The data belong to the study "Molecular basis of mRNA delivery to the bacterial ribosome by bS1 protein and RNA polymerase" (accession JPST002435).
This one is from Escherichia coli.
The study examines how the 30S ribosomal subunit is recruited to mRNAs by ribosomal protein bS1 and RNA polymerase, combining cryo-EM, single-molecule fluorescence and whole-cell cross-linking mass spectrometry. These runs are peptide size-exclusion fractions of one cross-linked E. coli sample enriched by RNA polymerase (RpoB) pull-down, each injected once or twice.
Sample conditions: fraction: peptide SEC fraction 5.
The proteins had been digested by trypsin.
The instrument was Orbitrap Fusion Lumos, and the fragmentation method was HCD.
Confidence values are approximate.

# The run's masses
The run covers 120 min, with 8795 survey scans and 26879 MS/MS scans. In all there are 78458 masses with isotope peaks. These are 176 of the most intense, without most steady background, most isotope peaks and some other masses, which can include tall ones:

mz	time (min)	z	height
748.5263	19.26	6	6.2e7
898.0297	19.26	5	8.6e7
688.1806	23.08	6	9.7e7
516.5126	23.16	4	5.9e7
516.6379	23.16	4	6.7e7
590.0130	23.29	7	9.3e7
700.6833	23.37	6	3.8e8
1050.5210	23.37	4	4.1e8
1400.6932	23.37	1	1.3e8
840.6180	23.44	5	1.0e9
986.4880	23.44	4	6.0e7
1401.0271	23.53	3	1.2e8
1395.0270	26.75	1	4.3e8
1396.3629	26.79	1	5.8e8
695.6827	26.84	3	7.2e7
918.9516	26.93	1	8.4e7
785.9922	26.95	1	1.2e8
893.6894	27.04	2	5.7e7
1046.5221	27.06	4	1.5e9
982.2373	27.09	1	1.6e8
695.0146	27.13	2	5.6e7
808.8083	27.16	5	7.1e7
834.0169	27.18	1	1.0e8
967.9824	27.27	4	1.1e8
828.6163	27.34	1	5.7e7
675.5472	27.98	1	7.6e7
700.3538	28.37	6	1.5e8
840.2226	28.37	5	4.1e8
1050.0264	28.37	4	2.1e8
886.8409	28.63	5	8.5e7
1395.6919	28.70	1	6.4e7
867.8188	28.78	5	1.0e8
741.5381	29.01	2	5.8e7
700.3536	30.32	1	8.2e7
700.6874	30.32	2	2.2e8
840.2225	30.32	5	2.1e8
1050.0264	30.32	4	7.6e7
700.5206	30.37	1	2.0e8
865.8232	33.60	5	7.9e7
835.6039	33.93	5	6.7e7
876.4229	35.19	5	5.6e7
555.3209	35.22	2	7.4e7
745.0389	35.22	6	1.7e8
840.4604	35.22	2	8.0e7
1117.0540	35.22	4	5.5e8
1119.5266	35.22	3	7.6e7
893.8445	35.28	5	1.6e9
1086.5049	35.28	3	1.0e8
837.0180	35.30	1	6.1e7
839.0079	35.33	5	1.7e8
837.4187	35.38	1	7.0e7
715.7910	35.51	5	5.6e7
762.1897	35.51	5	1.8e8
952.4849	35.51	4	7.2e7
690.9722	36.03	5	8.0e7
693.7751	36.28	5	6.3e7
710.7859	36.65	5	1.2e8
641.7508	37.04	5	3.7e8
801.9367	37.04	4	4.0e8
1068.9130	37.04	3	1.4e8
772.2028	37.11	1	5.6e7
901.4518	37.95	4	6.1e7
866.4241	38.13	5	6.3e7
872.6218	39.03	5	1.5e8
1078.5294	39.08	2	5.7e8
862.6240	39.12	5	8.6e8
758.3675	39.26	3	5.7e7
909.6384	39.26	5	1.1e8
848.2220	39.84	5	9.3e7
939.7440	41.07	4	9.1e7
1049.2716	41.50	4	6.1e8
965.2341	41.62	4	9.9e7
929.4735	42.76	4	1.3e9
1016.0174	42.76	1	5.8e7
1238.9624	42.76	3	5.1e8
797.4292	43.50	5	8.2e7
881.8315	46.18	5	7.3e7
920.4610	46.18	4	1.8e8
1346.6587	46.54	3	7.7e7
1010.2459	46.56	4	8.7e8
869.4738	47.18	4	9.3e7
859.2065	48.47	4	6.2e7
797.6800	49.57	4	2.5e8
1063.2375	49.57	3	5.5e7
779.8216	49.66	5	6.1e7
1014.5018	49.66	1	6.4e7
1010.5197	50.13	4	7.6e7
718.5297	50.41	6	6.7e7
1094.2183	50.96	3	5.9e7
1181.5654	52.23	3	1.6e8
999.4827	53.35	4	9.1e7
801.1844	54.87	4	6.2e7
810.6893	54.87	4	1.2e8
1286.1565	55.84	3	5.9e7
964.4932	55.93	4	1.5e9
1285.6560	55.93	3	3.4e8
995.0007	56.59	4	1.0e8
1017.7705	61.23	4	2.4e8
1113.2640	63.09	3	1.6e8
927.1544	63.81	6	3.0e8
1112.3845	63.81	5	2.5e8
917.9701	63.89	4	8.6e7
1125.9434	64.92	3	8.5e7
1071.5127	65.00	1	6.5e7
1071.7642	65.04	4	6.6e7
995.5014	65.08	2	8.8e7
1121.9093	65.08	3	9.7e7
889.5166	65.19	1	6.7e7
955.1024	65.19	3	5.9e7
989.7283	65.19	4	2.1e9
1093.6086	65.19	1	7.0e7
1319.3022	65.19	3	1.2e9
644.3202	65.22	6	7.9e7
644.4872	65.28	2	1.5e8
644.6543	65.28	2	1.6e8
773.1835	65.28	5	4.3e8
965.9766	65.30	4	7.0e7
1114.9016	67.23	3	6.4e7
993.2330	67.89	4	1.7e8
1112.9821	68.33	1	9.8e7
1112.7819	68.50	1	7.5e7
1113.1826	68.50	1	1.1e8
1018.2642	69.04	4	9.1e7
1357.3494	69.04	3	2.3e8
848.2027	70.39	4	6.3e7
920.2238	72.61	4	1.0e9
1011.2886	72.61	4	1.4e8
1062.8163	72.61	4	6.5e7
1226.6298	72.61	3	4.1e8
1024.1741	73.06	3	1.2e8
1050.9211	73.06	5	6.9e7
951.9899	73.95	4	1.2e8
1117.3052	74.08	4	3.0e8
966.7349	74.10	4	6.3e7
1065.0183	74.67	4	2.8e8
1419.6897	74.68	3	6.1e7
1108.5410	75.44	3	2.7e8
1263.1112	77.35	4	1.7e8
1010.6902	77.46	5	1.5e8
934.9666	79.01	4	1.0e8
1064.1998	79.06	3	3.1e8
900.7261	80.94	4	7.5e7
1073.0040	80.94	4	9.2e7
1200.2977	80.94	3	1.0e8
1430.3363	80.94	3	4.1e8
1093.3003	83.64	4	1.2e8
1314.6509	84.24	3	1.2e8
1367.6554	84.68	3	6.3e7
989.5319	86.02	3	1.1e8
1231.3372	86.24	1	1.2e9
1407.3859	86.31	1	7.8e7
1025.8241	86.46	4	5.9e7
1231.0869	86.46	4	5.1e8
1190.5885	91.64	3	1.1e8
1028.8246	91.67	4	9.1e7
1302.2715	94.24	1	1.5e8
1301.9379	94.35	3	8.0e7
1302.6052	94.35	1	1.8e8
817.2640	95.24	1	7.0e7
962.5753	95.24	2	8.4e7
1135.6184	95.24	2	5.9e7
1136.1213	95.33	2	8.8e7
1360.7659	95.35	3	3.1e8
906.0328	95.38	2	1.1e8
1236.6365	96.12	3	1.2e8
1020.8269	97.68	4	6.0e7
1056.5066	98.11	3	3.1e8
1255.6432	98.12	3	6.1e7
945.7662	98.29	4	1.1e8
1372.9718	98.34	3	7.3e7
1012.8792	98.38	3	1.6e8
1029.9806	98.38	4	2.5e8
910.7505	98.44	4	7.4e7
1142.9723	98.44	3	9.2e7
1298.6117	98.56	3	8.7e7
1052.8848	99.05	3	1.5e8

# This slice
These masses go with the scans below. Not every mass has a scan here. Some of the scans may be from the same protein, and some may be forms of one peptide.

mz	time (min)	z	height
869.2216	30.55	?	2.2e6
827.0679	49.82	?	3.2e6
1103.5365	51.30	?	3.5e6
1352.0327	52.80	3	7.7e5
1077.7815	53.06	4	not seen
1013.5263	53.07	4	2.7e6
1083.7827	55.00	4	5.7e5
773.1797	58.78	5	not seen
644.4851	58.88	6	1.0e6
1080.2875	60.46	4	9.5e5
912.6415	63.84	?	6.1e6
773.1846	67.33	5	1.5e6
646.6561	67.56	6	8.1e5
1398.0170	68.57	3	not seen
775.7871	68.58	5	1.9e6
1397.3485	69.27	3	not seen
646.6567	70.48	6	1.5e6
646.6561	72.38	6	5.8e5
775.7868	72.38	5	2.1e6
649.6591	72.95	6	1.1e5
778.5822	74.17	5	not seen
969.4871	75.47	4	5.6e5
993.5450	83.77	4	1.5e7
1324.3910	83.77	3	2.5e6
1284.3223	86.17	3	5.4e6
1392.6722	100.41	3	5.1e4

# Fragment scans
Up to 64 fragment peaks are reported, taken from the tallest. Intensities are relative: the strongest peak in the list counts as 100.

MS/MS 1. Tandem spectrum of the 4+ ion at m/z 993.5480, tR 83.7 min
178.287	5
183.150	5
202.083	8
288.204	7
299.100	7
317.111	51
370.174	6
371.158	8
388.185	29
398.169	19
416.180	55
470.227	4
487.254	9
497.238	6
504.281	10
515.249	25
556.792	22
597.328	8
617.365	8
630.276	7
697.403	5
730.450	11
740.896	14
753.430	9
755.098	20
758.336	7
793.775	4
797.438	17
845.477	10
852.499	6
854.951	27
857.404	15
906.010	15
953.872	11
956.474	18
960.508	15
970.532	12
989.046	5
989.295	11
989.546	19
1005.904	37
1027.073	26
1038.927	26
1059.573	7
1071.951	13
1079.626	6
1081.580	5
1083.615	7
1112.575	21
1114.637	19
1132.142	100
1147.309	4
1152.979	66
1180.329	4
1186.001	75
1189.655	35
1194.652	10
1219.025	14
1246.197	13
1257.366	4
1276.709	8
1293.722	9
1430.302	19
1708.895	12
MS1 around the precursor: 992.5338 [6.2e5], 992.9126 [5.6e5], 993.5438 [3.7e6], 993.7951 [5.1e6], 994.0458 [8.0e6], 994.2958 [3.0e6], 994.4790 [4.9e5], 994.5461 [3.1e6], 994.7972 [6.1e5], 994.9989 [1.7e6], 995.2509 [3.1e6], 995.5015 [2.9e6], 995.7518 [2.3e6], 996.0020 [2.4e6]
Candidates:
- SGGDVVDQVVRPTGLLDPIIEVRPVATQVDDLLSEIR (prob. 99%)
From: UvrABC system protein B (uvrB, P0A8F9)
Fragment assignments: 1132.142 (y20(2+)), 1186.001 (y32(3+)), 1152.979 (y31(3+)), 416.180 (b5), 317.111 (b4), 1005.904 (y27(3+)), 1189.655 (y21(2+)), 388.185 (a5), 854.951 (b17(2+)), 1027.073 (y18(2+)), 1038.927 (y28(3+)), 515.249 (b6), 556.792 (b11(2+)), 1112.575 (b11), 755.098 (y20(3+)), 1114.637 (y30(3+)), 989.546 (precursor-NH3(4+)+i), 398.169 (b5-H2O), 1430.302 (y26(2+)), 956.474 (b10), 797.438 (b16(2+)), 857.404 (b9), 906.010 (y16(2+)), 960.508 (y8), 1219.025 (y33(3+)), 740.896 (b15(2+)), 1071.951 (y29(3+)), 1246.197 (y22(2+)), 970.532 (y17(2+)), 1708.895 (b17), 953.872 (y26(3+)), 989.295 (precursor-NH3(4+)), 730.450 (y6), 845.477 (y7), 504.281 (y4), 487.254 (y4-NH3), 202.083 (b3), 617.365 (y5), 597.328 (int. PTGLLD), 1083.615 (y19(2+)), 630.276 (b7), 288.204 (y2), 299.100 (b4-H2O), 758.336 (b8), 1059.573 (y9), 497.238 (b6-H2O), 989.046 (precursor-H2O(4+)), 1257.366 (y34(3+))

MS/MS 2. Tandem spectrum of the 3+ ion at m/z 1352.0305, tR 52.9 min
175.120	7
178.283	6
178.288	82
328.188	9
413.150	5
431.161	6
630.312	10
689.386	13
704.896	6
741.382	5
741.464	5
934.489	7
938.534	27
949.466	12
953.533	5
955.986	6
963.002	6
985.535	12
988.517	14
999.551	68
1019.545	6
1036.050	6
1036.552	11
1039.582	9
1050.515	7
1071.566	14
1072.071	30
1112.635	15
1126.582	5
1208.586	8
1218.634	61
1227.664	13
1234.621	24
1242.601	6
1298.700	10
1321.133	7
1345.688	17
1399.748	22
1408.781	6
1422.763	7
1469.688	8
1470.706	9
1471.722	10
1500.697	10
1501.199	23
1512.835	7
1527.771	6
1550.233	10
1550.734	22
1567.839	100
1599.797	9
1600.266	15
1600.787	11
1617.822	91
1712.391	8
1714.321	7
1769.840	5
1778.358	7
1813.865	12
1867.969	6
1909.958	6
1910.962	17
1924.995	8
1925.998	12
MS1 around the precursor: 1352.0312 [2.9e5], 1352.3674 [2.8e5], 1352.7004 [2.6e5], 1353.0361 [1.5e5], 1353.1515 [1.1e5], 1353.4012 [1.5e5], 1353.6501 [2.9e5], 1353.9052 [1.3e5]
Candidates:
- LPSALDNRPLKFEEFEALAPQ[+0.9840]TIYVSATPGNYELEK isolated at M+2 (prob. 45%)
- LPSALDNRPLKFEEFEALAPQTIYVSATPGNYELEK isolated at M+3 (prob. 10%)
- LPSALDN[+0.9840]RPLKFEEFEALAPQTIYVSATPGNYELEK isolated at M+2 (prob. 5%)
- anything else (prob. 40%)
Either deamidation, or the instrument picked a heavier isotope.
From: UvrABC system protein B (uvrB, P0A8F9), if the peptide is right
Fragment assignments under the best match: 1072.071 (b19(2+)+i), 1910.962 (y17), 1345.688 (precursor-NH3(3+)), 1071.566 (b19(2+)), 1813.865 (y16), 949.466 (y8), 1036.552 (b18(2+)+i), 1471.722 (y13+i), 1470.706 (y13), 1208.586 (y11), 1422.763 (b25(2+)), 1050.515 (y9), 955.986 (y17(2+)), 1036.050 (b18(2+))

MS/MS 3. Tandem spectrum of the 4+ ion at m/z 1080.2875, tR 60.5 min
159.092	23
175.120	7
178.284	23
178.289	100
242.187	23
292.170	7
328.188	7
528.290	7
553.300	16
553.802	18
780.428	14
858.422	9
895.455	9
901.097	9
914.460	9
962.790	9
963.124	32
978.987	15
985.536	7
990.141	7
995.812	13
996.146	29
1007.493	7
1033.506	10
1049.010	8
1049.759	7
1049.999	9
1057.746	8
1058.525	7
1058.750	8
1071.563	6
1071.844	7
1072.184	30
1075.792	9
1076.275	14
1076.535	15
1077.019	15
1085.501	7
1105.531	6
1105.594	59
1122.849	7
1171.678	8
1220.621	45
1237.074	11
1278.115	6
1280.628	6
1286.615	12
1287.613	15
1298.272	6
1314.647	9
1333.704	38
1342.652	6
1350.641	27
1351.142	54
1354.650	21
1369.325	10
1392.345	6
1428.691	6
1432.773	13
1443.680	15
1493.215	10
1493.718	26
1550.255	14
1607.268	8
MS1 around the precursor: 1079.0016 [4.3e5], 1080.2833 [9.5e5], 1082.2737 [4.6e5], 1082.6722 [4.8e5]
Candidates:
- KSYPQHTIITE[+14.0157]ESGELEGTDQDVQWVIDPLDGTTNFIK (prob. 10%)
- KSYPQHTIITEE[+14.0157]SGELEGTDQDVQWVIDPLDGTTNFIK (prob. 10%)
- KSYPQHTIITEESGE[+14.0157]LEGTDQDVQWVIDPLDGTTNFIK (prob. 10%)
- anything else (prob. 70%)
Positional isomers that this scan does not fully resolve.
From: Nus factor SuhB (suhB, P0ADG6), if the peptide is right
Fragment assignments under the best match: 1105.594 (y10), 1351.142 (b24(2+)+i), 1220.621 (y11), 1333.704 (y12), 996.146 (b26(3+)+i), 1350.641 (b24(2+)), 1493.718 (b26(2+)+i), 159.092 (imm. W), 242.187 (y2-H2O), 553.802 (y10(2+)+i), 553.300 (y10(2+)), 978.987 (b17(2+)), 1443.680 (b25(2+)), 780.428 (y7), 995.812 (b26(3+)), 1432.773 (y13), 1286.615 (b23(2+)), 1237.074 (b22(2+)), 1033.506 (b27(3+)), 1493.215 (b26(2+)), 962.790 (b25(3+)), 895.455 (y8), 1075.792 (precursor-H2O(4+)), 914.460 (b16(2+)), 1607.268 (b28(2+)), 1049.010 (b19-H2O(2+)), 1007.493 (b18(2+)), 1071.844 (b28(3+)), 328.188 (int. VID)

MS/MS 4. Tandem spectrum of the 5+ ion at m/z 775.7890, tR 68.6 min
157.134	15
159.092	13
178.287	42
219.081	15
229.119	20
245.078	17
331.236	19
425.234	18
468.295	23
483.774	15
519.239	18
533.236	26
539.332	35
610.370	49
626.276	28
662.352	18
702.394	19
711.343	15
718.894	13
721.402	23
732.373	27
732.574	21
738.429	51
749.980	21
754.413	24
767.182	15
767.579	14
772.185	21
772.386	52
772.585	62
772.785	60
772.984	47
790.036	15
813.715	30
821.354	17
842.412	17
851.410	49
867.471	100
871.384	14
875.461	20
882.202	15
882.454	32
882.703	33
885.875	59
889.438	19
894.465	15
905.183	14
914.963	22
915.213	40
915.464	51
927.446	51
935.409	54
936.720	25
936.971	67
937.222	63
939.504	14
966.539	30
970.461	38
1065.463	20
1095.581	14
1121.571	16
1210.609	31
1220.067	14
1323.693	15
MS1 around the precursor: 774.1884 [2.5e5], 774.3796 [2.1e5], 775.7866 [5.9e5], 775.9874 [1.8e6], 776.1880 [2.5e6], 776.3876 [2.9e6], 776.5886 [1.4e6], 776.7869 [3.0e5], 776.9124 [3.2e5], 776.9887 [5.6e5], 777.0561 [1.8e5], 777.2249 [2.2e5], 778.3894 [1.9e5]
Candidates:
- MSMGHEVVGHWFNEEVKE[+14.0157]NLALLDEVEQAAHALK (prob. 85%)
- anything else (prob. 15%)
From: UPF0231 protein YacL (yacL, P0A8E6)
Fragment assignments: 867.471 (y8), 772.585 (precursor-NH3(5+)+i), 772.785 (precursor-NH3(5+)+2i), 885.875 (b15(2+)), 935.409 (b16(2+)), 772.386 (precursor-NH3(5+)), 738.429 (y7), 927.446 (b24(3+)), 851.410 (b22(3+)), 610.370 (y6), 772.984 (precursor-NH3(5+)+3i), 970.461 (b25(3+)), 539.332 (y5), 1210.609 (y11), 966.539 (y9), 813.715 (b21(3+)), 626.276 (b11(2+)), 533.236 (b10(2+)), 754.413 (y14(2+)), 468.295 (y4), 721.402 (y7-NH3), 772.185 (precursor-H2O(5+)), 229.119 (int. EV), 875.461 (y23(3+)), 1065.463 (b10), 331.236 (y3), 702.394 (y19(3+)), 425.234 (y8-H2O(2+)), 662.352 (y12(2+)), 245.078 (int. DE), 821.354 (b14(2+)), 483.774 (y9(2+)), 1323.693 (y12), 219.081 (b2), 790.036 (b20(3+)), 871.384 (b8), 939.504 (y17(2+)), 1095.581 (y10), 1220.067 (b21(2+)), 159.092 (imm. W), 718.894 (y13(2+))

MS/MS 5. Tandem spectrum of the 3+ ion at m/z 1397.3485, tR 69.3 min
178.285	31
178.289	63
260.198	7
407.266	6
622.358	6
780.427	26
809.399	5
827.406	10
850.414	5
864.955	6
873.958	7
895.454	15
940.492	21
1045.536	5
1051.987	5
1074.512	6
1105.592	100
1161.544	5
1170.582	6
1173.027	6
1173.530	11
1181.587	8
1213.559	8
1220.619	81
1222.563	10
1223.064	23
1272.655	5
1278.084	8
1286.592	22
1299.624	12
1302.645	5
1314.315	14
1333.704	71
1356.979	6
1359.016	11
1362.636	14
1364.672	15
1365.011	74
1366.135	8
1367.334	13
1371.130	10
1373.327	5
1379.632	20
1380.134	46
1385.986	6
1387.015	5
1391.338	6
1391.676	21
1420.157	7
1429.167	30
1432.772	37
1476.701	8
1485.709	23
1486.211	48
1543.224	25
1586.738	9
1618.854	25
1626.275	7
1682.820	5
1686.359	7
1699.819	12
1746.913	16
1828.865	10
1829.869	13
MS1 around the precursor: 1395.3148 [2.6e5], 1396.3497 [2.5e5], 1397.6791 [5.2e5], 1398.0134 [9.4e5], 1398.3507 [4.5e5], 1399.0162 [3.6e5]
Candidates:
- SYPQHTIITEESGE[+14.0157]LEGTDQDVQWVIDPLDGTTNFIK (prob. 85%)
- anything else (prob. 15%)
From: Nus factor SuhB (suhB, P0ADG6)
Fragment assignments: 1105.592 (y10), 1220.619 (y11), 1333.704 (y12), 1486.211 (b26(2+)+i), 1380.134 (b24(2+)+i), 1432.772 (y13), 1429.167 (b25(2+)), 780.427 (y7), 1543.224 (b27(2+)), 1618.854 (y14), 1485.709 (b26(2+)), 1223.064 (b22(2+)+i), 1286.592 (b23(2+)), 1391.676 (precursor-NH3(3+)), 940.492 (b8), 1379.632 (b24(2+)), 1746.913 (y15), 895.454 (y8), 1829.869 (b16+i), 1299.624 (b11), 1699.819 (b15), 1173.530 (b21(2+)+i), 1828.865 (b16), 1371.130 (b24-NH3(2+)), 1222.563 (b22(2+)), 827.406 (b7), 1586.738 (b14), 1278.084 (b23-NH3(2+)), 1476.701 (b26-H2O(2+)), 1181.587 (y21(2+)), 1213.559 (b22-H2O(2+)), 873.958 (y15(2+)), 1420.157 (b25-H2O(2+)), 260.198 (y2), 622.358 (y5), 1170.582 (b10), 1173.027 (b21(2+)), 864.955 (y15-H2O(2+)), 407.266 (y3), 1391.338 (precursor-H2O(3+)), 1302.645 (y23(2+)), 809.399 (b7-H2O), 850.414 (b15(2+))

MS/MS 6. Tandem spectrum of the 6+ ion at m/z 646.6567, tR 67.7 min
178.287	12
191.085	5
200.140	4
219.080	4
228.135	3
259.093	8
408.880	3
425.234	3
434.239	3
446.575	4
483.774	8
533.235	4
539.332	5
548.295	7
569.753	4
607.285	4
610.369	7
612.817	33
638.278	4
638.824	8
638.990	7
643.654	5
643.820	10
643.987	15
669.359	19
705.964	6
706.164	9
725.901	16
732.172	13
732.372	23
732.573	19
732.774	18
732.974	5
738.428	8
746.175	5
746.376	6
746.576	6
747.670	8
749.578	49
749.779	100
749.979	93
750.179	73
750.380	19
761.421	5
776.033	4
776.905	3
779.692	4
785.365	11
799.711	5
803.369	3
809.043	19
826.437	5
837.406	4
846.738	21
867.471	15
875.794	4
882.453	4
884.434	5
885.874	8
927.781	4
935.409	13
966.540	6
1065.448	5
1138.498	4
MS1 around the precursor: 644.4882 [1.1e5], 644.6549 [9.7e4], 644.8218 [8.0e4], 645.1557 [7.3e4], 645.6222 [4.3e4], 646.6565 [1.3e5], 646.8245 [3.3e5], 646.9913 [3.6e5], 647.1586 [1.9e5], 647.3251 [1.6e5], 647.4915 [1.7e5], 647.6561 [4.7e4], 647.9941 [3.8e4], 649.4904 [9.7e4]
Candidates: none found

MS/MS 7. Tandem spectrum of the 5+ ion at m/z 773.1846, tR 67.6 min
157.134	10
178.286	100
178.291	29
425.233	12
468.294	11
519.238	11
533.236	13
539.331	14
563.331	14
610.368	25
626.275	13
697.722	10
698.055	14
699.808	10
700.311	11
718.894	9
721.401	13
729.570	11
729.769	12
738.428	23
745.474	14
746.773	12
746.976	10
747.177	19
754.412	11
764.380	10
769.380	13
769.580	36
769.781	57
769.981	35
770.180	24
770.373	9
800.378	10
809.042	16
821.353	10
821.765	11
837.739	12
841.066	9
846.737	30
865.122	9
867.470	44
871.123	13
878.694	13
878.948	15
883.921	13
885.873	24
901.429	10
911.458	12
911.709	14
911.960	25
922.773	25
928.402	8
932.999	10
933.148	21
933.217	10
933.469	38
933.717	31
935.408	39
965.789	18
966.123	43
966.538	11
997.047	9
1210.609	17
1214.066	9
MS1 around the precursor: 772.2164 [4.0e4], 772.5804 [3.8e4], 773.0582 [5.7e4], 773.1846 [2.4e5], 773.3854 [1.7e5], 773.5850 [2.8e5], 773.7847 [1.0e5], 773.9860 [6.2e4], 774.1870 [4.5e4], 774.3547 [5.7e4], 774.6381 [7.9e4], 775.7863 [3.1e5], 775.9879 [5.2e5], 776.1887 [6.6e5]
Candidates:
- MSMGHEVVGHWFNEEVKENLALLDEVEQAAHALK isolated at M+1 (prob. 75%)
- MSMGHEVVGHWFNEEVKEN[+0.9840]LALLDEVEQAAHALK (prob. 15%)
Either deamidation, or the instrument picked a heavier isotope.
From: UPF0231 protein YacL (yacL, P0A8E6)
Fragment assignments under the best match: 769.781 (precursor-NH3(5+)+i), 867.470 (y8), 966.123 (b25(3+)+i), 935.408 (b16(2+)), 769.580 (precursor-NH3(5+)), 769.981 (precursor-NH3(5+)+2i), 846.737 (b22(3+)), 922.773 (b24(3+)), 610.368 (y6), 885.873 (b15(2+)), 770.180 (precursor-NH3(5+)+3i), 738.428 (y7), 747.177 (y33(5+)+2i), 965.789 (b25(3+)), 1210.609 (y11), 809.042 (b21(3+)), 698.055 (y19(3+)+i), 539.331 (y5), 626.275 (b11(2+)), 533.236 (b10(2+)), 721.401 (y7-NH3), 769.380 (precursor-H2O(5+)), 425.233 (y8-H2O(2+)), 746.773 (y33(5+)), 821.765 (y22(3+)), 700.311 (b12(2+)+i), 966.538 (y9), 468.294 (y4), 754.412 (y14(2+)), 699.808 (b12(2+)), 821.353 (b14(2+)), 697.722 (y19(3+)), 746.976 (y33(5+)+i), 718.894 (y13(2+)), 928.402 (b9)

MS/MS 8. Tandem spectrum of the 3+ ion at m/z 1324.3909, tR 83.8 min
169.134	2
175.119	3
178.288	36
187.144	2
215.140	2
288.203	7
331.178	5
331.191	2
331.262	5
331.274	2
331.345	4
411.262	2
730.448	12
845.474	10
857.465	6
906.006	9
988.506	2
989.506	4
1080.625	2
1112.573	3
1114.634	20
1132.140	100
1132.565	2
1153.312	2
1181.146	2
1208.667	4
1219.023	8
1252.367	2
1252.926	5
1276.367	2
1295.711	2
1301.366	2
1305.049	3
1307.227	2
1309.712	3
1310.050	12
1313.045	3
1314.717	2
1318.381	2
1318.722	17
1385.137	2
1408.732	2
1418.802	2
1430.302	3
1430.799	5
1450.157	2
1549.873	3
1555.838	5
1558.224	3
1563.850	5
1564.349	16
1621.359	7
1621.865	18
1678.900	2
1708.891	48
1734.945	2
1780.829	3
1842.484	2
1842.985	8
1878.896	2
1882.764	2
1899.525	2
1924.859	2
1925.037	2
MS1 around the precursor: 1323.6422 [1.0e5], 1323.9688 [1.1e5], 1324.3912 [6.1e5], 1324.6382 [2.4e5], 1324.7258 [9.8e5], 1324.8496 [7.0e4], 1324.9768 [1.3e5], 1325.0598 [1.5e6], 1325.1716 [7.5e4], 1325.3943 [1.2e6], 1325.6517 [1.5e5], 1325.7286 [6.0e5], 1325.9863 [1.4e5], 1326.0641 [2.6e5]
The same neutral mass as scan 1, in a different charge state and at about the same time. The peaks in common include scan 1's b11, b17, y2, y6, y7, y16(2+), y20(2+) and y26(2+).
Candidates:
- SGGDVVDQVVRPTGLLDPIIEVRPVATQVDDLLSEIR (prob. 60%)
- anything else (prob. 40%)
From: UvrABC system protein B (uvrB, P0A8F9), if the peptide is right
Fragment assignments: 1132.140 (y20(2+)), 1708.891 (b17), 1621.865 (b31(2+)+i), 1318.722 (precursor-NH3(3+)), 1564.349 (b30(2+)+i), 730.448 (y6), 845.474 (y7), 906.006 (y16(2+)), 1842.985 (b35(2+)+i), 288.203 (y2), 1621.359 (b31(2+)), 1430.799 (y26(2+)+i), 1555.838 (y14), 1563.850 (b30(2+)), 1208.667 (b23(2+)), 175.119 (y1), 1430.302 (y26(2+)), 1112.573 (b11), 1318.381 (precursor-H2O(3+)), 1842.484 (b35(2+)), 1181.146 (y21-NH3(2+)), 1276.367 (y35(3+))

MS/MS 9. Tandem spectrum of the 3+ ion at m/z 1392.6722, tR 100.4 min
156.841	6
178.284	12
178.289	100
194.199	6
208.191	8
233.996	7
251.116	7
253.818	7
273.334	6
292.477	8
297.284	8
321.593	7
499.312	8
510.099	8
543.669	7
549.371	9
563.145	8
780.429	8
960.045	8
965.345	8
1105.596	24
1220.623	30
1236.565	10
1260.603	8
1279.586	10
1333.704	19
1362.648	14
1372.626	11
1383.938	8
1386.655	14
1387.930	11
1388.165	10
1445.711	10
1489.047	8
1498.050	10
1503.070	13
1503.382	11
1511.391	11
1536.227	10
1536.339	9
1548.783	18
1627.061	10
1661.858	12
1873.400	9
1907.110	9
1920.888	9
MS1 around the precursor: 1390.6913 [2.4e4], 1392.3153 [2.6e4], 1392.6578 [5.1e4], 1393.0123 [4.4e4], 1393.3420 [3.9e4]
Relative to scan 5, the neutral mass is about 14.03 Da lighter. The peaks in common include scan 5's y7, y10, y11 and y12. Shifted by that mass, divided by the ion's charge: that scan's b23(2+) to 1279.586, b24(2+) to 1372.626, b27(2+) to 1536.227.
Candidates:
- SYPQHTIITEESGELEGTDQDVQWVIDPLDGTTNFIK (prob. 60%)
- anything else (prob. 40%)
From: Nus factor SuhB (suhB, P0ADG6), if the peptide is right
Fragment assignments: 1220.623 (y11), 1105.596 (y10), 1333.704 (y12), 1386.655 (b12), 1372.626 (b24(2+)), 1279.586 (b23(2+)), 1536.227 (b27(2+)), 780.429 (y7)

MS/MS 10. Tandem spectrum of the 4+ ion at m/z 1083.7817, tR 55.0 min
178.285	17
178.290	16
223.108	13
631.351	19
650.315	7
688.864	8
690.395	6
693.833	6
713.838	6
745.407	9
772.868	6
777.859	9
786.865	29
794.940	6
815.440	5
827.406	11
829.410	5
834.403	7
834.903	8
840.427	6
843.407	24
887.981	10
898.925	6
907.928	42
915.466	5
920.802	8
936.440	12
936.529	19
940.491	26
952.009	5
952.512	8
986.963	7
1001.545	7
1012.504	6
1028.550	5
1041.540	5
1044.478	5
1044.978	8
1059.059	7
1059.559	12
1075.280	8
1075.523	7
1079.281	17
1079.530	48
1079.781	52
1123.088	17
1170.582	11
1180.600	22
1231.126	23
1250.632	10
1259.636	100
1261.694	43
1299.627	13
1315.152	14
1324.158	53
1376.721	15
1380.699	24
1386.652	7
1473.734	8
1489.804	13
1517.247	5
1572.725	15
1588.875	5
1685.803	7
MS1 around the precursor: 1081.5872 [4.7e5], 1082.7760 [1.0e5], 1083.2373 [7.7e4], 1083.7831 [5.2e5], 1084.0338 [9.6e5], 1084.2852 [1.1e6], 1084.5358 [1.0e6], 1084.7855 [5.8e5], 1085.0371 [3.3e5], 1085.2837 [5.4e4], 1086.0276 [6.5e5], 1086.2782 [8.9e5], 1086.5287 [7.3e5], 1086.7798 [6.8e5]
Relative to scan 5, this peptide measures about 142.07 Da heavier. Shared peaks include scan 5's b7, b8, b10 and b11.
Candidates:
- SYPQHTIITEESGELEGTDQDVQWVIDPLDGTTNFIKR (prob. 99%)
From: Nus factor SuhB (suhB, P0ADG6)
Fragment assignments: 1259.636 (y22(2+)), 1324.158 (y23(2+)), 1079.781 (precursor-NH3(4+)+i), 1079.530 (precursor-NH3(4+)), 1261.694 (y11), 907.928 (b16(2+)), 786.865 (b14(2+)), 940.491 (b8), 843.407 (b15(2+)), 1380.699 (y24(2+)), 1231.126 (y21(2+)), 1180.600 (y20(2+)), 936.529 (y8), 631.351 (y11(2+)), 1079.281 (precursor-H2O(4+)), 1123.088 (y19(2+)), 1376.721 (y12), 1572.725 (b14), 1315.152 (y23-H2O(2+)), 223.108 (a2), 1299.627 (b11), 1489.804 (y13), 1059.559 (y18(2+)+i), 936.440 (b17(2+)), 1170.582 (b10), 827.406 (b7), 1250.632 (y22-H2O(2+)), 887.981 (y15(2+)), 745.407 (y13(2+)), 777.859 (b14-H2O(2+)), 1473.734 (y26(2+)), 834.903 (b15-H2O(2+)+i), 952.512 (y16(2+)+i), 1044.978 (b19(2+)+i), 688.864 (y12(2+)), 920.802 (y24(3+)), 1001.545 (y17(2+)), 834.403 (b15-H2O(2+)), 1386.652 (b12), 1059.059 (y18(2+)), 986.963 (b18(2+)), 650.315 (b11(2+)), 1685.803 (b15), 690.395 (int. PQHTII), 693.833 (b12(2+)), 794.940 (y14(2+)), 898.925 (b16-H2O(2+)), 1588.875 (y14), 952.009 (y16(2+)), 1041.540 (b9), 1044.478 (b19(2+)), 1517.247 (y27(2+))

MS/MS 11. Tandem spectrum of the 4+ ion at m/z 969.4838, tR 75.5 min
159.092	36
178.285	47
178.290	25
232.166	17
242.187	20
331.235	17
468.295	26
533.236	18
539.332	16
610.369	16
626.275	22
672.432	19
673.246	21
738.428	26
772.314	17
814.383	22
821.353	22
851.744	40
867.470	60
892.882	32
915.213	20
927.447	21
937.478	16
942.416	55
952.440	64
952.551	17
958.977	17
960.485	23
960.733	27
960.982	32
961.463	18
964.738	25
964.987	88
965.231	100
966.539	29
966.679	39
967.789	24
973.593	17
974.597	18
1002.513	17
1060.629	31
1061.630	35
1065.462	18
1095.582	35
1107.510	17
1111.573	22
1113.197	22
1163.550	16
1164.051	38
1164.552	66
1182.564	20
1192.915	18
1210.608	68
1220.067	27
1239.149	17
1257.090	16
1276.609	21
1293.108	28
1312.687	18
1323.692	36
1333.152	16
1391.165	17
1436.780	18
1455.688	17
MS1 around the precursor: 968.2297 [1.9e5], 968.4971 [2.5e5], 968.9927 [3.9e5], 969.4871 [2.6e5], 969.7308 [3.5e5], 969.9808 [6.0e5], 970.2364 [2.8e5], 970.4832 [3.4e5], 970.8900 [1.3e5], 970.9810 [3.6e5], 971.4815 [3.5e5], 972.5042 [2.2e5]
The same neutral mass as scan 4, in a different charge state, but 7 min later. A modification may sit on another residue here, which would move the fragments between the two sites. The peaks in common include scan 4's y5, y6, y7, y8, y9, y10, y11 and y12.
Candidates:
- MSMGHEVVGHWFNEE[+14.0157]VKENLALLDEVEQAAHALK (prob. 80%)
- MSMGHEVVGHWFNE[+14.0157]EVKENLALLDEVEQAAHALK (prob. 10%)
Positional isomers that this scan does not fully resolve.
From: UPF0231 protein YacL (yacL, P0A8E6)
Fragment assignments under the best match: 965.231 (precursor-NH3(4+)), 964.987 (precursor-H2O(4+)), 1210.608 (y11), 867.470 (y8), 942.416 (b16(2+)), 1323.692 (y12), 159.092 (imm. W), 1095.582 (y10), 892.882 (b15(2+)), 966.539 (y9), 1220.067 (b21(2+)), 738.428 (y7), 468.295 (y4), 821.353 (b14(2+)), 626.275 (b11(2+)), 927.447 (b24(3+)), 1276.609 (b22(2+)), 673.246 (b6), 242.187 (y2-H2O), 1436.780 (y13), 1065.462 (b10), 1312.687 (y23(2+)), 533.236 (b10(2+)), 772.314 (b7), 1239.149 (y22(2+)), 331.235 (y3), 610.369 (y6), 1333.152 (b23(2+)), 539.332 (y5), 937.478 (y24(3+))

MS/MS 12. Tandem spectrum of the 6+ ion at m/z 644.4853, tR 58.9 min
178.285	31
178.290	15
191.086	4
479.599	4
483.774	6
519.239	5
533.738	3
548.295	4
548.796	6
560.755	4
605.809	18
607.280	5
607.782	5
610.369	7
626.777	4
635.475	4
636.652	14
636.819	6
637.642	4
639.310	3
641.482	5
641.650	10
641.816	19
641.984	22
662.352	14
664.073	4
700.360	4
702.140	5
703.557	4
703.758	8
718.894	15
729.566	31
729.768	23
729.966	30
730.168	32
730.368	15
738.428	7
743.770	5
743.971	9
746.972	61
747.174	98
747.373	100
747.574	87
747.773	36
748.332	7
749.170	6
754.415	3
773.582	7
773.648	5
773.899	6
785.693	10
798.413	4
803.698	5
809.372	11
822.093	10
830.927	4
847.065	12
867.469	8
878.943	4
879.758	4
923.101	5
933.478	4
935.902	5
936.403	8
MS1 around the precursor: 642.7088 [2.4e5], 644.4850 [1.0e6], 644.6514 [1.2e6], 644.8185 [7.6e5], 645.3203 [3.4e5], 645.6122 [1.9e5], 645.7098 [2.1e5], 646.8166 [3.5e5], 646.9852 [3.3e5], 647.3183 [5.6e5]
Relative to scan 4, this peptide measures about 13.04 Da lighter. Shared peaks include scan 4's y6, y7, y8, y9(2+), y12(2+), y13(2+) and y14(2+). Moved by the same mass, divided by the ion's charge: scan 4's b20(3+) to 785.693, b21(3+) to 809.372, b22(3+) to 847.065, b24(3+) to 923.101.
Candidates:
- MSMGHEVVGHWFN[+0.9840]EEVKENLALLDEVEQAAHALK (prob. 50%)
- MSMGHEVVGHWFNEEVKEN[+0.9840]LALLDEVEQAAHALK (prob. 5%)
- anything else (prob. 45%)
Positional isomers that this scan does not fully resolve.
From: UPF0231 protein YacL (yacL, P0A8E6), if the peptide is right
Fragment assignments under the best match: 641.984 (precursor-NH3(6+)+2i), 641.816 (precursor-NH3(6+)+i), 605.809 (y11(2+)), 718.894 (y13(2+)), 662.352 (y12(2+)), 847.065 (b22(3+)), 809.372 (b21(3+)), 822.093 (y22(3+)), 785.693 (b20(3+)), 641.650 (precursor-NH3(6+)), 936.403 (b16(2+)+i), 867.469 (y8), 738.428 (y7), 610.369 (y6), 483.774 (y9(2+)), 641.482 (precursor-H2O(6+)), 935.902 (b16(2+)), 923.101 (b24(3+)), 479.599 (y13(3+)), 548.295 (y10(2+)), 191.086 (a2), 754.415 (y14(2+))

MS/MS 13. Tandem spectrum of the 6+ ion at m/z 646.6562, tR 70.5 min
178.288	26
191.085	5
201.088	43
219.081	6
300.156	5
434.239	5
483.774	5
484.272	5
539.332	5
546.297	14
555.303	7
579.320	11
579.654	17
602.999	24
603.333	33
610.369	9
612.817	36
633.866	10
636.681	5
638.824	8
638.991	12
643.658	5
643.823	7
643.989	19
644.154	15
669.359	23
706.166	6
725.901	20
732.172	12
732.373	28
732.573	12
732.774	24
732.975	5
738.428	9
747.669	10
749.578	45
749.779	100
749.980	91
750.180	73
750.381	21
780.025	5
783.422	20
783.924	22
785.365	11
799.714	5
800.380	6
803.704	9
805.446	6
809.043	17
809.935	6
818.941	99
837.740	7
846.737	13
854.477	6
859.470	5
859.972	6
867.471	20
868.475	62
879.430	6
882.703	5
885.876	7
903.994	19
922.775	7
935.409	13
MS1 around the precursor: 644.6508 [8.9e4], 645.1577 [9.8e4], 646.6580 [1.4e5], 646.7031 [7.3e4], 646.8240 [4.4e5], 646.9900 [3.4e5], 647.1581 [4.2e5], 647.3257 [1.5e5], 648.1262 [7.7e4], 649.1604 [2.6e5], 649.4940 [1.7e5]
Candidates:
- MSMGHEVVGHWFNEEVKENLALLDE[+14.0157]VEQAAHALK (prob. 35%)
- anything else (prob. 65%)
From: UPF0231 protein YacL (yacL, P0A8E6), if the peptide is right
Fragment assignments: 612.817 (y11(2+)), 669.359 (y12(2+)), 725.901 (y13(2+)), 867.471 (y8), 643.989 (precursor-NH3(6+)+i), 809.043 (b21(3+)), 644.154 (precursor-NH3(6+)+2i), 546.297 (y10-H2O(2+)), 935.409 (b16(2+)), 846.737 (b22(3+)), 785.365 (b20(3+)), 747.669 (b19(3+)), 738.428 (y7), 610.369 (y6), 922.775 (b24(3+)), 643.823 (precursor-NH3(6+)), 555.303 (y10(2+)), 885.876 (b15(2+)), 219.081 (b2), 191.085 (a2), 484.272 (y13(3+)), 539.332 (y5), 434.239 (y8(2+)), 483.774 (y9(2+)), 643.658 (precursor-H2O(6+))

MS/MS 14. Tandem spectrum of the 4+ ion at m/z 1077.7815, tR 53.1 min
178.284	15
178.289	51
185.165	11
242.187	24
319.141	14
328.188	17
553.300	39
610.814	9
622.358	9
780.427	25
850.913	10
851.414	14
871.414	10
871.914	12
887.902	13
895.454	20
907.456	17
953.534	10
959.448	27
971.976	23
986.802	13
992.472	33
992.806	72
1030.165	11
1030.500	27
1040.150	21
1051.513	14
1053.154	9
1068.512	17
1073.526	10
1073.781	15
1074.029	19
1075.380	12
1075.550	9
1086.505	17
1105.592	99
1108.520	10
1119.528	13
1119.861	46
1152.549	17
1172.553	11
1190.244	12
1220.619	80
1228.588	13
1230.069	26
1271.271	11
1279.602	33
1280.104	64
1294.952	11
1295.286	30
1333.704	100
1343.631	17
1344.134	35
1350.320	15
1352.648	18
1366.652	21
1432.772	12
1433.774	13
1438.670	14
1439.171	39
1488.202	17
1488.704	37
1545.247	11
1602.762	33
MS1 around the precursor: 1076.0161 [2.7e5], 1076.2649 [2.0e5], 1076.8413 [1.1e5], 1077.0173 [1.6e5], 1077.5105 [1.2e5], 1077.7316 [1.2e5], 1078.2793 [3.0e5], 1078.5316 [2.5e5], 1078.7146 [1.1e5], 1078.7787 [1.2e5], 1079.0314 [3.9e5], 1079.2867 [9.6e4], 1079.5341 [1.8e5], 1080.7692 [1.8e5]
Candidates:
- KSYPQHTIITEESGELEGTDQDVQW[+3.9949]VIDPLDGTTNFIK (prob. 40%)
- anything else (prob. 60%)
From: Nus factor SuhB (suhB, P0ADG6), if the peptide is right
Fragment assignments: 1333.704 (y12), 1105.592 (y10), 1220.619 (y11), 992.806 (b26(3+)+i), 1280.104 (b23(2+)+i), 1439.171 (b25(2+)+i), 553.300 (y10(2+)), 1488.704 (b26(2+)+i), 1344.134 (b24(2+)+i), 992.472 (b26(3+)), 1279.602 (b23(2+)), 959.448 (b25(3+)), 1030.500 (b27(3+)+i), 1230.069 (b22(2+)), 780.427 (y7), 242.187 (y2-H2O), 971.976 (b17(2+)), 895.454 (y8), 1074.029 (precursor-NH3(4+)+2i), 328.188 (int. VID), 1068.512 (b28(3+)), 1488.202 (b26(2+)), 907.456 (b16(2+)), 1343.631 (b24(2+)), 1073.781 (precursor-NH3(4+)+i), 851.414 (b15(2+)+i), 1438.670 (b25(2+)), 319.141 (int. QW[+3.9949]), 1433.774 (y13+i), 1432.772 (y13), 1030.165 (b27(3+)), 1172.553 (b21(2+)), 850.913 (b15(2+)), 1073.526 (precursor-NH3(4+)), 1108.520 (b20(2+)), 610.814 (y11(2+)), 622.358 (y5)

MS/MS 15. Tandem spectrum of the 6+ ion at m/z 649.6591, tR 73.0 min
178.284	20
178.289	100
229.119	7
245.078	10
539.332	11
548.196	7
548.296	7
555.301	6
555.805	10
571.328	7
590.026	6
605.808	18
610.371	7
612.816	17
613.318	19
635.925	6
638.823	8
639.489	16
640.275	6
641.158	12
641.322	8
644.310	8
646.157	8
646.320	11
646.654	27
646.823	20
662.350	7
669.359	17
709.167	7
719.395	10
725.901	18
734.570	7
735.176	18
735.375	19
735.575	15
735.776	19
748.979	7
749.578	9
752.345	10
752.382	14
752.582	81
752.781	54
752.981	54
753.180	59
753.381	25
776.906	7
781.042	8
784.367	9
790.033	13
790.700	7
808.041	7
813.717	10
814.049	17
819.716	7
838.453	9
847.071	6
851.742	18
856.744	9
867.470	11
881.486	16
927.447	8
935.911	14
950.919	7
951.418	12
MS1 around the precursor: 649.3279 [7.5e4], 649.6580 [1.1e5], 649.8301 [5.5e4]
Against scan 4, this peptide measures about 18.00 Da heavier. The peaks in common include that scan's y5, y6, y8 and y12(2+). Moved by the same mass, divided by the ion's charge: that scan's b21(3+) to 819.716.
Candidates:
- M[+15.9949]SM[+15.9949]GHEVVGHWFNEEVKENLALLDEVEQAAHALK (prob. 60%)
- anything else (prob. 40%)
From: UPF0231 protein YacL (yacL, P0A8E6), if the peptide is right
Fragment assignments: 646.654 (precursor-H2O(6+)), 646.823 (precursor-H2O(6+)+i), 605.808 (y11(2+)), 867.470 (y8), 539.332 (y5), 548.296 (y10(2+)), 610.371 (y6), 662.350 (y12(2+)), 819.716 (b21(3+))

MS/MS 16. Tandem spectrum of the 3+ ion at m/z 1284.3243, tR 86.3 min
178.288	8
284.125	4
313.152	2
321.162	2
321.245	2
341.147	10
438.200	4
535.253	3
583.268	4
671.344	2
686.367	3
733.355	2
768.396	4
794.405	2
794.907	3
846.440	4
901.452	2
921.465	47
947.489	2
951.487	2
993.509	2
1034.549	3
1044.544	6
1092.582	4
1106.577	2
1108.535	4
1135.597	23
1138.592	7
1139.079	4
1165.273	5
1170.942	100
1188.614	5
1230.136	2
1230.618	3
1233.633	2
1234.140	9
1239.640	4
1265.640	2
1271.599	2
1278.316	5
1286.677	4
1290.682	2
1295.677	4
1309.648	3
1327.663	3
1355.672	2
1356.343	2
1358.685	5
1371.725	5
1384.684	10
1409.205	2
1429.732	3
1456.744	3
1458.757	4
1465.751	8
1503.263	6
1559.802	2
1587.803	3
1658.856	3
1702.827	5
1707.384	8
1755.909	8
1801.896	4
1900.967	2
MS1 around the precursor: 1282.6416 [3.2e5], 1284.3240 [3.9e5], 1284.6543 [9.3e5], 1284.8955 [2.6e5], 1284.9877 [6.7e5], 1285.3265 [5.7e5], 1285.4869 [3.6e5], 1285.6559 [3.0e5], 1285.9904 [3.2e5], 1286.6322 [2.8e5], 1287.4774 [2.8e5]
Candidates:
- GPGEPPPTLFDYLPADGLLVVDESHVTIPQIGGMYR (prob. 98%)
From: UvrABC system protein B (uvrB, P0A8F9)
Fragment assignments: 921.465 (y8), 1135.597 (y10), 1384.684 (b13), 341.147 (b4), 1234.140 (y23(2+)), 1707.384 (y31(2+)), 1755.909 (y32(2+)), 1465.751 (b28(2+)), 1503.263 (y27(2+)), 1358.685 (b26(2+)), 1371.725 (y12), 1702.827 (y15), 1278.316 (precursor-H2O(3+)), 1092.582 (y20(2+)), 284.125 (int. PGE), 438.200 (b5), 1801.896 (y16), 583.268 (y5), 846.440 (b9), 1108.535 (b11), 1458.757 (y13), 1034.549 (y9), 1587.803 (y14), 1658.856 (y30(2+)), 686.367 (y12(2+)), 1429.732 (y26(2+)), 535.253 (b6), 1456.744 (b28-H2O(2+)), 794.907 (y14(2+)+i), 794.405 (y14(2+)), 1559.802 (y28(2+)), 733.355 (b8), 1900.967 (y17), 993.509 (b10), 1409.205 (b27(2+)), 1290.682 (y24(2+)), 901.452 (y16(2+)), 313.152 (a4), 671.344 (int. PPTLFD), 1271.599 (b12)

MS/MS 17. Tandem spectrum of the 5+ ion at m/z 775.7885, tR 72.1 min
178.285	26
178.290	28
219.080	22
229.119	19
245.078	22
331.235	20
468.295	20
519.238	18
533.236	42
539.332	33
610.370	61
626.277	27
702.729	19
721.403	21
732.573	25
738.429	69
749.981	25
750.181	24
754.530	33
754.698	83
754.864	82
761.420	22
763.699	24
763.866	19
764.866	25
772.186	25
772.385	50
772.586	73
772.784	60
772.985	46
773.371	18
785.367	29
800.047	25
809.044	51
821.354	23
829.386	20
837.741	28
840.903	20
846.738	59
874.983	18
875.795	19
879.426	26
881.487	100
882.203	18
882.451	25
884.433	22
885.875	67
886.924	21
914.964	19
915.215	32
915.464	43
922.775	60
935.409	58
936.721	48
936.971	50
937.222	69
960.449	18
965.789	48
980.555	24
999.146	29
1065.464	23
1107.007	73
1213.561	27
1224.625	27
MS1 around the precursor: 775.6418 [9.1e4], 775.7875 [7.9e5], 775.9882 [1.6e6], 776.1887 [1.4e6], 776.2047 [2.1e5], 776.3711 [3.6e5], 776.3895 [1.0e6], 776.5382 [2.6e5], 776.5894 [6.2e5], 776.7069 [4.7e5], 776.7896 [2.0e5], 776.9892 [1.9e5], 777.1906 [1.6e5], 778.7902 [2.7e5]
The same precursor as scan 4, but 4 min later. A modification may sit on another residue here, which would move the fragments between the two sites. The peaks in common include that scan's b14(2+), b15(2+), b16(2+), y3, y4, y5, y6 and y7.
Candidates:
- MSMGHEVVGHWFNEEVKENLALLDEVE[+14.0157]QAAHALK (prob. 90%)
From: UPF0231 protein YacL (yacL, P0A8E6)
Fragment assignments: 881.487 (y8), 772.586 (precursor-NH3(5+)+i), 738.429 (y7), 885.875 (b15(2+)), 610.370 (y6), 772.784 (precursor-NH3(5+)+2i), 922.775 (b24(3+)), 846.738 (b22(3+)), 935.409 (b16(2+)), 809.044 (b21(3+)), 772.385 (precursor-NH3(5+)), 965.789 (b25(3+)), 772.985 (precursor-NH3(5+)+3i), 533.236 (b10(2+)), 539.332 (y5), 785.367 (b20(3+)), 626.277 (b11(2+)), 1224.625 (y11), 772.186 (precursor-H2O(5+)), 980.555 (y9), 821.354 (b14(2+)), 1065.464 (b10), 219.080 (b2), 761.420 (y14(2+)), 245.078 (int. DE), 884.433 (b23(3+)), 721.403 (y7-NH3), 331.235 (y3), 468.295 (y4), 229.119 (int. EV), 874.983 (y16(2+))

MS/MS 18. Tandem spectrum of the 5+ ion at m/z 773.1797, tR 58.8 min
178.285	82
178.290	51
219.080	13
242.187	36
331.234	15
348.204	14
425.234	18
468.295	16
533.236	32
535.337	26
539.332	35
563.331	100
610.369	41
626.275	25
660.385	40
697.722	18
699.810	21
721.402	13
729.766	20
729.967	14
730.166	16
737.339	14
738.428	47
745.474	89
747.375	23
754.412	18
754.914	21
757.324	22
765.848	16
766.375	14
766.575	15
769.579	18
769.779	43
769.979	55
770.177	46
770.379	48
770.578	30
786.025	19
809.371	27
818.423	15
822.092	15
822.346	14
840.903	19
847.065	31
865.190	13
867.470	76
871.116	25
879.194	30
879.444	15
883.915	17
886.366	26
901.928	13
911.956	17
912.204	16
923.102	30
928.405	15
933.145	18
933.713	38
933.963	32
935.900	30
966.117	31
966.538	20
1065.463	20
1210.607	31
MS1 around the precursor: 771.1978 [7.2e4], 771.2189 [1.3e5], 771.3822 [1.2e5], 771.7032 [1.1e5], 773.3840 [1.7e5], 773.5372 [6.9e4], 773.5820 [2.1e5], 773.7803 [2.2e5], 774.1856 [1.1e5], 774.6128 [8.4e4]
Compared with scan 17, the neutral mass is about 13.04 Da lighter. Recurring here: that scan's b10, b10(2+), b11(2+), y3, y4, y5, y6 and y7.
Candidates:
- MSMGHEVVGHWFN[+0.9840]EEVKENLALLDEVEQAAHALK (prob. 98%)
From: UPF0231 protein YacL (yacL, P0A8E6)
Fragment assignments: 867.470 (y8), 769.979 (precursor-NH3(5+)+i), 770.379 (precursor-NH3(5+)+3i), 738.428 (y7), 770.177 (precursor-NH3(5+)+2i), 769.779 (precursor-NH3(5+)), 610.369 (y6), 242.187 (y2-H2O), 539.332 (y5), 533.236 (b10(2+)), 966.117 (b25(3+)), 1210.607 (y11), 847.065 (b22(3+)), 935.900 (b16(2+)), 923.102 (b24(3+)), 809.371 (b21(3+)), 886.366 (b15(2+)), 626.275 (b11(2+)), 871.116 (y23(3+)), 757.324 (b13(2+)), 754.914 (y14(2+)+i), 699.810 (b12(2+)), 1065.463 (b10), 966.538 (y9), 697.722 (y19(3+)), 933.145 (y24(3+)), 769.579 (precursor-H2O(5+)), 425.234 (y8-H2O(2+)), 754.412 (y14(2+)), 468.295 (y4), 331.234 (y3), 928.405 (b9), 822.092 (y22(3+)), 219.080 (b2), 721.402 (y7-NH3)

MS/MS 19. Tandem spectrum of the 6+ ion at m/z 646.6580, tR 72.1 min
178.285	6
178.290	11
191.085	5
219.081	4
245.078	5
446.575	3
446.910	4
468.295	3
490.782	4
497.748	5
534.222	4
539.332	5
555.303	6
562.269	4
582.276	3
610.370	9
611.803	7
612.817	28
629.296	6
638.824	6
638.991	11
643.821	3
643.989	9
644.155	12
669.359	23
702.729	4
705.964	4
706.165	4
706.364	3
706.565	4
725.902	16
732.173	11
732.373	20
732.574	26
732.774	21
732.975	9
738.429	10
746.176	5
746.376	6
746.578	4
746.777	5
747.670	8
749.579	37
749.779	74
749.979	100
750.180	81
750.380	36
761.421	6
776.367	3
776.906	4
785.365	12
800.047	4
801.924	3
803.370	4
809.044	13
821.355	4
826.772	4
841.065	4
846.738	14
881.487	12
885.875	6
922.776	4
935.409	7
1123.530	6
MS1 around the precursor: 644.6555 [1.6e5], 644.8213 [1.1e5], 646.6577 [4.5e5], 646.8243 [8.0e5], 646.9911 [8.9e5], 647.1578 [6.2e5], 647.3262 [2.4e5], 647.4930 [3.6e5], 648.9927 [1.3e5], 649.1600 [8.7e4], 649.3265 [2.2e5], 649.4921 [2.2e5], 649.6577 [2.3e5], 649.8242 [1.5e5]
Candidates:
- MSMGHEVVGHWFNEEVKENLALLDEVE[+14.0157]QAAHALK (prob. 40%)
- anything else (prob. 60%)
From: UPF0231 protein YacL (yacL, P0A8E6), if the peptide is right
Fragment assignments: 612.817 (y11(2+)), 669.359 (y12(2+)), 725.902 (y13(2+)), 846.738 (b22(3+)), 809.044 (b21(3+)), 881.487 (y8), 644.155 (precursor-NH3(6+)+2i), 785.365 (b20(3+)), 738.429 (y7), 643.989 (precursor-NH3(6+)+i), 610.370 (y6), 747.670 (b19(3+)), 935.409 (b16(2+)), 555.303 (y10(2+)), 885.875 (b15(2+)), 761.421 (y14(2+)), 539.332 (y5), 191.085 (a2), 490.782 (y9(2+)), 219.081 (b2), 821.355 (b14(2+)), 446.910 (y12(3+)+i), 922.776 (b24(3+)), 643.821 (precursor-NH3(6+)), 468.295 (y4), 446.575 (y12(3+))

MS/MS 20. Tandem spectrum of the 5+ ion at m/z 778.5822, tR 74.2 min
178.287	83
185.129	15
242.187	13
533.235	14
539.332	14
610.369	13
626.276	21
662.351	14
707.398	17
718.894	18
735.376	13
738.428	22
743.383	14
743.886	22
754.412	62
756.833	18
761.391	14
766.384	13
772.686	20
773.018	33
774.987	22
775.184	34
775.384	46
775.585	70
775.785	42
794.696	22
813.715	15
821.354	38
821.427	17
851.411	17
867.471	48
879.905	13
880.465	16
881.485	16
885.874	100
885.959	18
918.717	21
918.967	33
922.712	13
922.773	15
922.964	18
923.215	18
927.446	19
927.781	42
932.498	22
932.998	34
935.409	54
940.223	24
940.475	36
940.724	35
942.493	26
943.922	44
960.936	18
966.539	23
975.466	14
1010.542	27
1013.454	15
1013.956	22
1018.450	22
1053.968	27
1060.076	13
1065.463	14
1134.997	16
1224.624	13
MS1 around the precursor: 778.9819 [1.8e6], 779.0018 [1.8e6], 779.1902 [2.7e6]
Candidates:
- MSMGHEVVGHWFNEEVK[+27.9949]ENLALLDEVEQAAHALK (prob. 40%)
- anything else (prob. 60%)
From: UPF0231 protein YacL (yacL, P0A8E6), if the peptide is right
Fragment assignments: 885.874 (b15(2+)), 775.585 (precursor-NH3(5+)+2i), 754.412 (y14(2+)), 935.409 (b16(2+)), 867.471 (y8), 775.384 (precursor-NH3(5+)+i), 775.785 (precursor-NH3(5+)+3i), 821.354 (b14(2+)), 932.998 (y17(2+)+i), 775.184 (precursor-NH3(5+)), 1010.542 (y18(2+)), 966.539 (y9), 774.987 (precursor-H2O(5+)), 794.696 (b20(3+)), 932.498 (y17(2+)), 738.428 (y7), 1013.956 (b17(2+)+i), 626.276 (b11(2+)), 756.833 (b13(2+)), 718.894 (y13(2+)), 1134.997 (b19(2+)), 1013.454 (b17(2+)), 533.235 (b10(2+)), 539.332 (y5), 1065.463 (b10), 662.351 (y12(2+)), 242.187 (y2-H2O), 610.369 (y6), 1060.076 (y19(2+))

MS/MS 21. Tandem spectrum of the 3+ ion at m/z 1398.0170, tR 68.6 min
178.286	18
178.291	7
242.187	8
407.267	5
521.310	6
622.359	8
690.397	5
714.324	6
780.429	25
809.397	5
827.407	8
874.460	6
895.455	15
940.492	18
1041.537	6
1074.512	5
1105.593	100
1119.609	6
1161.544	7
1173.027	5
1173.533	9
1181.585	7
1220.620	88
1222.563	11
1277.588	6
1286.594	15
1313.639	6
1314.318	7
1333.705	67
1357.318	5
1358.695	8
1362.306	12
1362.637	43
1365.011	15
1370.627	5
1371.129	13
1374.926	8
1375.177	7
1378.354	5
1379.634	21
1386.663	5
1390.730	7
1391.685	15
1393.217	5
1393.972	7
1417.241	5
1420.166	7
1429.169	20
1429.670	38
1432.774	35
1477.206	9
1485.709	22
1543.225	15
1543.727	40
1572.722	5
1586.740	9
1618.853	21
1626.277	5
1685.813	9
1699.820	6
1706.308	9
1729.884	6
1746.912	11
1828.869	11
Candidates: unassigned

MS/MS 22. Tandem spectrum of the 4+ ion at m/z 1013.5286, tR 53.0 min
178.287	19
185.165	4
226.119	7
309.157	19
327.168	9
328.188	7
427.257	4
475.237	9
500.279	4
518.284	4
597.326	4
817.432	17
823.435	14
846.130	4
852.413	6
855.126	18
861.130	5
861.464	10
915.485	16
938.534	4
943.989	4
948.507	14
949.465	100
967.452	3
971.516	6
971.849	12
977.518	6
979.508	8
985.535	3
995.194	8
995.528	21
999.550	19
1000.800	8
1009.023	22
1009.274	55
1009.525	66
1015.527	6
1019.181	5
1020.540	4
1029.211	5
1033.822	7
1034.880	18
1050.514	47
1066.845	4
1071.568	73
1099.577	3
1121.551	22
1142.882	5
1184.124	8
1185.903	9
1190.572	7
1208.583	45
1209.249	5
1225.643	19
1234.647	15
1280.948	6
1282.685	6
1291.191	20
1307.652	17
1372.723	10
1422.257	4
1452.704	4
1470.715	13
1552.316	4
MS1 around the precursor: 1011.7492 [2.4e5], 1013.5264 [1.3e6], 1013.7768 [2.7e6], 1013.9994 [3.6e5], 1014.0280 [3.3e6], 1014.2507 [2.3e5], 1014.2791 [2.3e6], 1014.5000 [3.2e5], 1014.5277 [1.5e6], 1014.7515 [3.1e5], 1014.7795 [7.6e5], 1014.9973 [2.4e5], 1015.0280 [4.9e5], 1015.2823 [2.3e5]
Candidates:
- LPSALDNRPLKFEEFEALAPQTIYVSATPGNYELEK (prob. 90%)
From: UvrABC system protein B (uvrB, P0A8F9)
Fragment assignments: 949.465 (y8), 1071.568 (b19(2+)), 1009.525 (precursor-NH3(4+)+i), 1009.274 (precursor-NH3(4+)), 1050.514 (y9), 1208.583 (y11), 1121.551 (y10), 1009.023 (precursor-H2O(4+)), 1291.191 (b23(2+)), 309.157 (int. PQT-H2O), 1225.643 (b22-H2O(2+)), 1034.880 (b28(3+)), 1307.652 (y12), 915.485 (b24(3+)), 1234.647 (b22(2+)), 948.507 (b25(3+)), 823.435 (b22(3+)), 1470.715 (y13), 1372.723 (b24(2+)), 861.464 (b23(3+)+i), 475.237 (y8(2+)), 327.168 (int. PQT), 1184.124 (b21(2+)), 979.508 (b17(2+)), 1190.572 (y11-H2O), 226.119 (int. PQ), 1282.685 (b23-NH3(2+)), 977.518 (b26(3+)), 852.413 (y7), 861.130 (b23(3+)), 1452.704 (y13-H2O), 500.279 (y4-H2O), 1422.257 (b25(2+)), 597.326 (b6), 518.284 (y4), 943.989 (b16(2+))

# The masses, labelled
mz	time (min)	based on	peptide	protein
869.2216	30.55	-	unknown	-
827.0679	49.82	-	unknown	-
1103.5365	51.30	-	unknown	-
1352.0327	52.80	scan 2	LPSALDNRPLKFEEFEALAPQ[+0.9840]TIYVSATPGNYELEK isolated at M+2 (only a guess)	uvrB, if the peptide is right
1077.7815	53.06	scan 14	KSYPQHTIITEESGELEGTDQDVQW[+3.9949]VIDPLDGTTNFIK (only a guess)	suhB, if the peptide is right
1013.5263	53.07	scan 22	LPSALDNRPLKFEEFEALAPQTIYVSATPGNYELEK	uvrB
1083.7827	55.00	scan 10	SYPQHTIITEESGELEGTDQDVQWVIDPLDGTTNFIKR	suhB
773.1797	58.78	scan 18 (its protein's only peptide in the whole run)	MSMGHEVVGHWFN[+0.9840]EEVKENLALLDEVEQAAHALK	yacL (rests on one peptide)
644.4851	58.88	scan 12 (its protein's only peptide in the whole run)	MSMGHEVVGHWFN[+0.9840]EEVKENLALLDEVEQAAHALK (uncertain)	yacL, if the peptide is right (rests on one peptide)
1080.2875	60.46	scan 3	KSYPQHTIITE[+14.0157]ESGELEGTDQDVQWVIDPLDGTTNFIK (only a guess)	suhB, if the peptide is right
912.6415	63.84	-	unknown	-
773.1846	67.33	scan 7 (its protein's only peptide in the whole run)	MSMGHEVVGHWFNEEVKENLALLDEVEQAAHALK isolated at M+1 (uncertain)	yacL (rests on one peptide)
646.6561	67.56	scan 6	unknown	-
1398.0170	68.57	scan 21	unknown	-
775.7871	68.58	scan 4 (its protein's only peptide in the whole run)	MSMGHEVVGHWFNEEVKE[+14.0157]NLALLDEVEQAAHALK	yacL (rests on one peptide)
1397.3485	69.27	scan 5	SYPQHTIITEESGE[+14.0157]LEGTDQDVQWVIDPLDGTTNFIK	suhB
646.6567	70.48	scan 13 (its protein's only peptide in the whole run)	MSMGHEVVGHWFNEEVKENLALLDE[+14.0157]VEQAAHALK (only a guess)	yacL, if the peptide is right (rests on one peptide)
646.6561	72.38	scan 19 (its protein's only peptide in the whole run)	MSMGHEVVGHWFNEEVKENLALLDEVE[+14.0157]QAAHALK (only a guess)	yacL, if the peptide is right (rests on one peptide)
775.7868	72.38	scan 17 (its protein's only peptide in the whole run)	MSMGHEVVGHWFNEEVKENLALLDEVE[+14.0157]QAAHALK	yacL (rests on one peptide)
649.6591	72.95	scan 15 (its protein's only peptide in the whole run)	M[+15.9949]SM[+15.9949]GHEVVGHWFNEEVKENLALLDEVEQAAHALK (uncertain)	yacL, if the peptide is right (rests on one peptide)
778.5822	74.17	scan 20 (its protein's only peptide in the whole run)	MSMGHEVVGHWFNEEVK[+27.9949]ENLALLDEVEQAAHALK (only a guess)	yacL, if the peptide is right (rests on one peptide)
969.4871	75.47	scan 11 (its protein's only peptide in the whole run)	MSMGHEVVGHWFNEE[+14.0157]VKENLALLDEVEQAAHALK (site uncertain)	yacL (rests on one peptide)
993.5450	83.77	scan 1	SGGDVVDQVVRPTGLLDPIIEVRPVATQVDDLLSEIR	uvrB
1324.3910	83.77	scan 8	SGGDVVDQVVRPTGLLDPIIEVRPVATQVDDLLSEIR (uncertain)	uvrB, if the peptide is right
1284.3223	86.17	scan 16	GPGEPPPTLFDYLPADGLLVVDESHVTIPQIGGMYR	uvrB
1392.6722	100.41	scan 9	SYPQHTIITEESGELEGTDQDVQWVIDPLDGTTNFIK (uncertain)	suhB, if the peptide is right

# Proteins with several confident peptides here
- Scans 1, 16 and 22: 3 peptides of UvrABC system protein B (uvrB, P0A8F9). These scans cover residues 317-352 and 368-440 of its 673 residues. Scans 2 and 8 may belong here too.
- Scans 5 and 10: 2 peptides of Nus factor SuhB (suhB, P0ADG6). These scans cover residues 58-95 of its 267 residues. Scans 3, 9 and 14 may belong here too.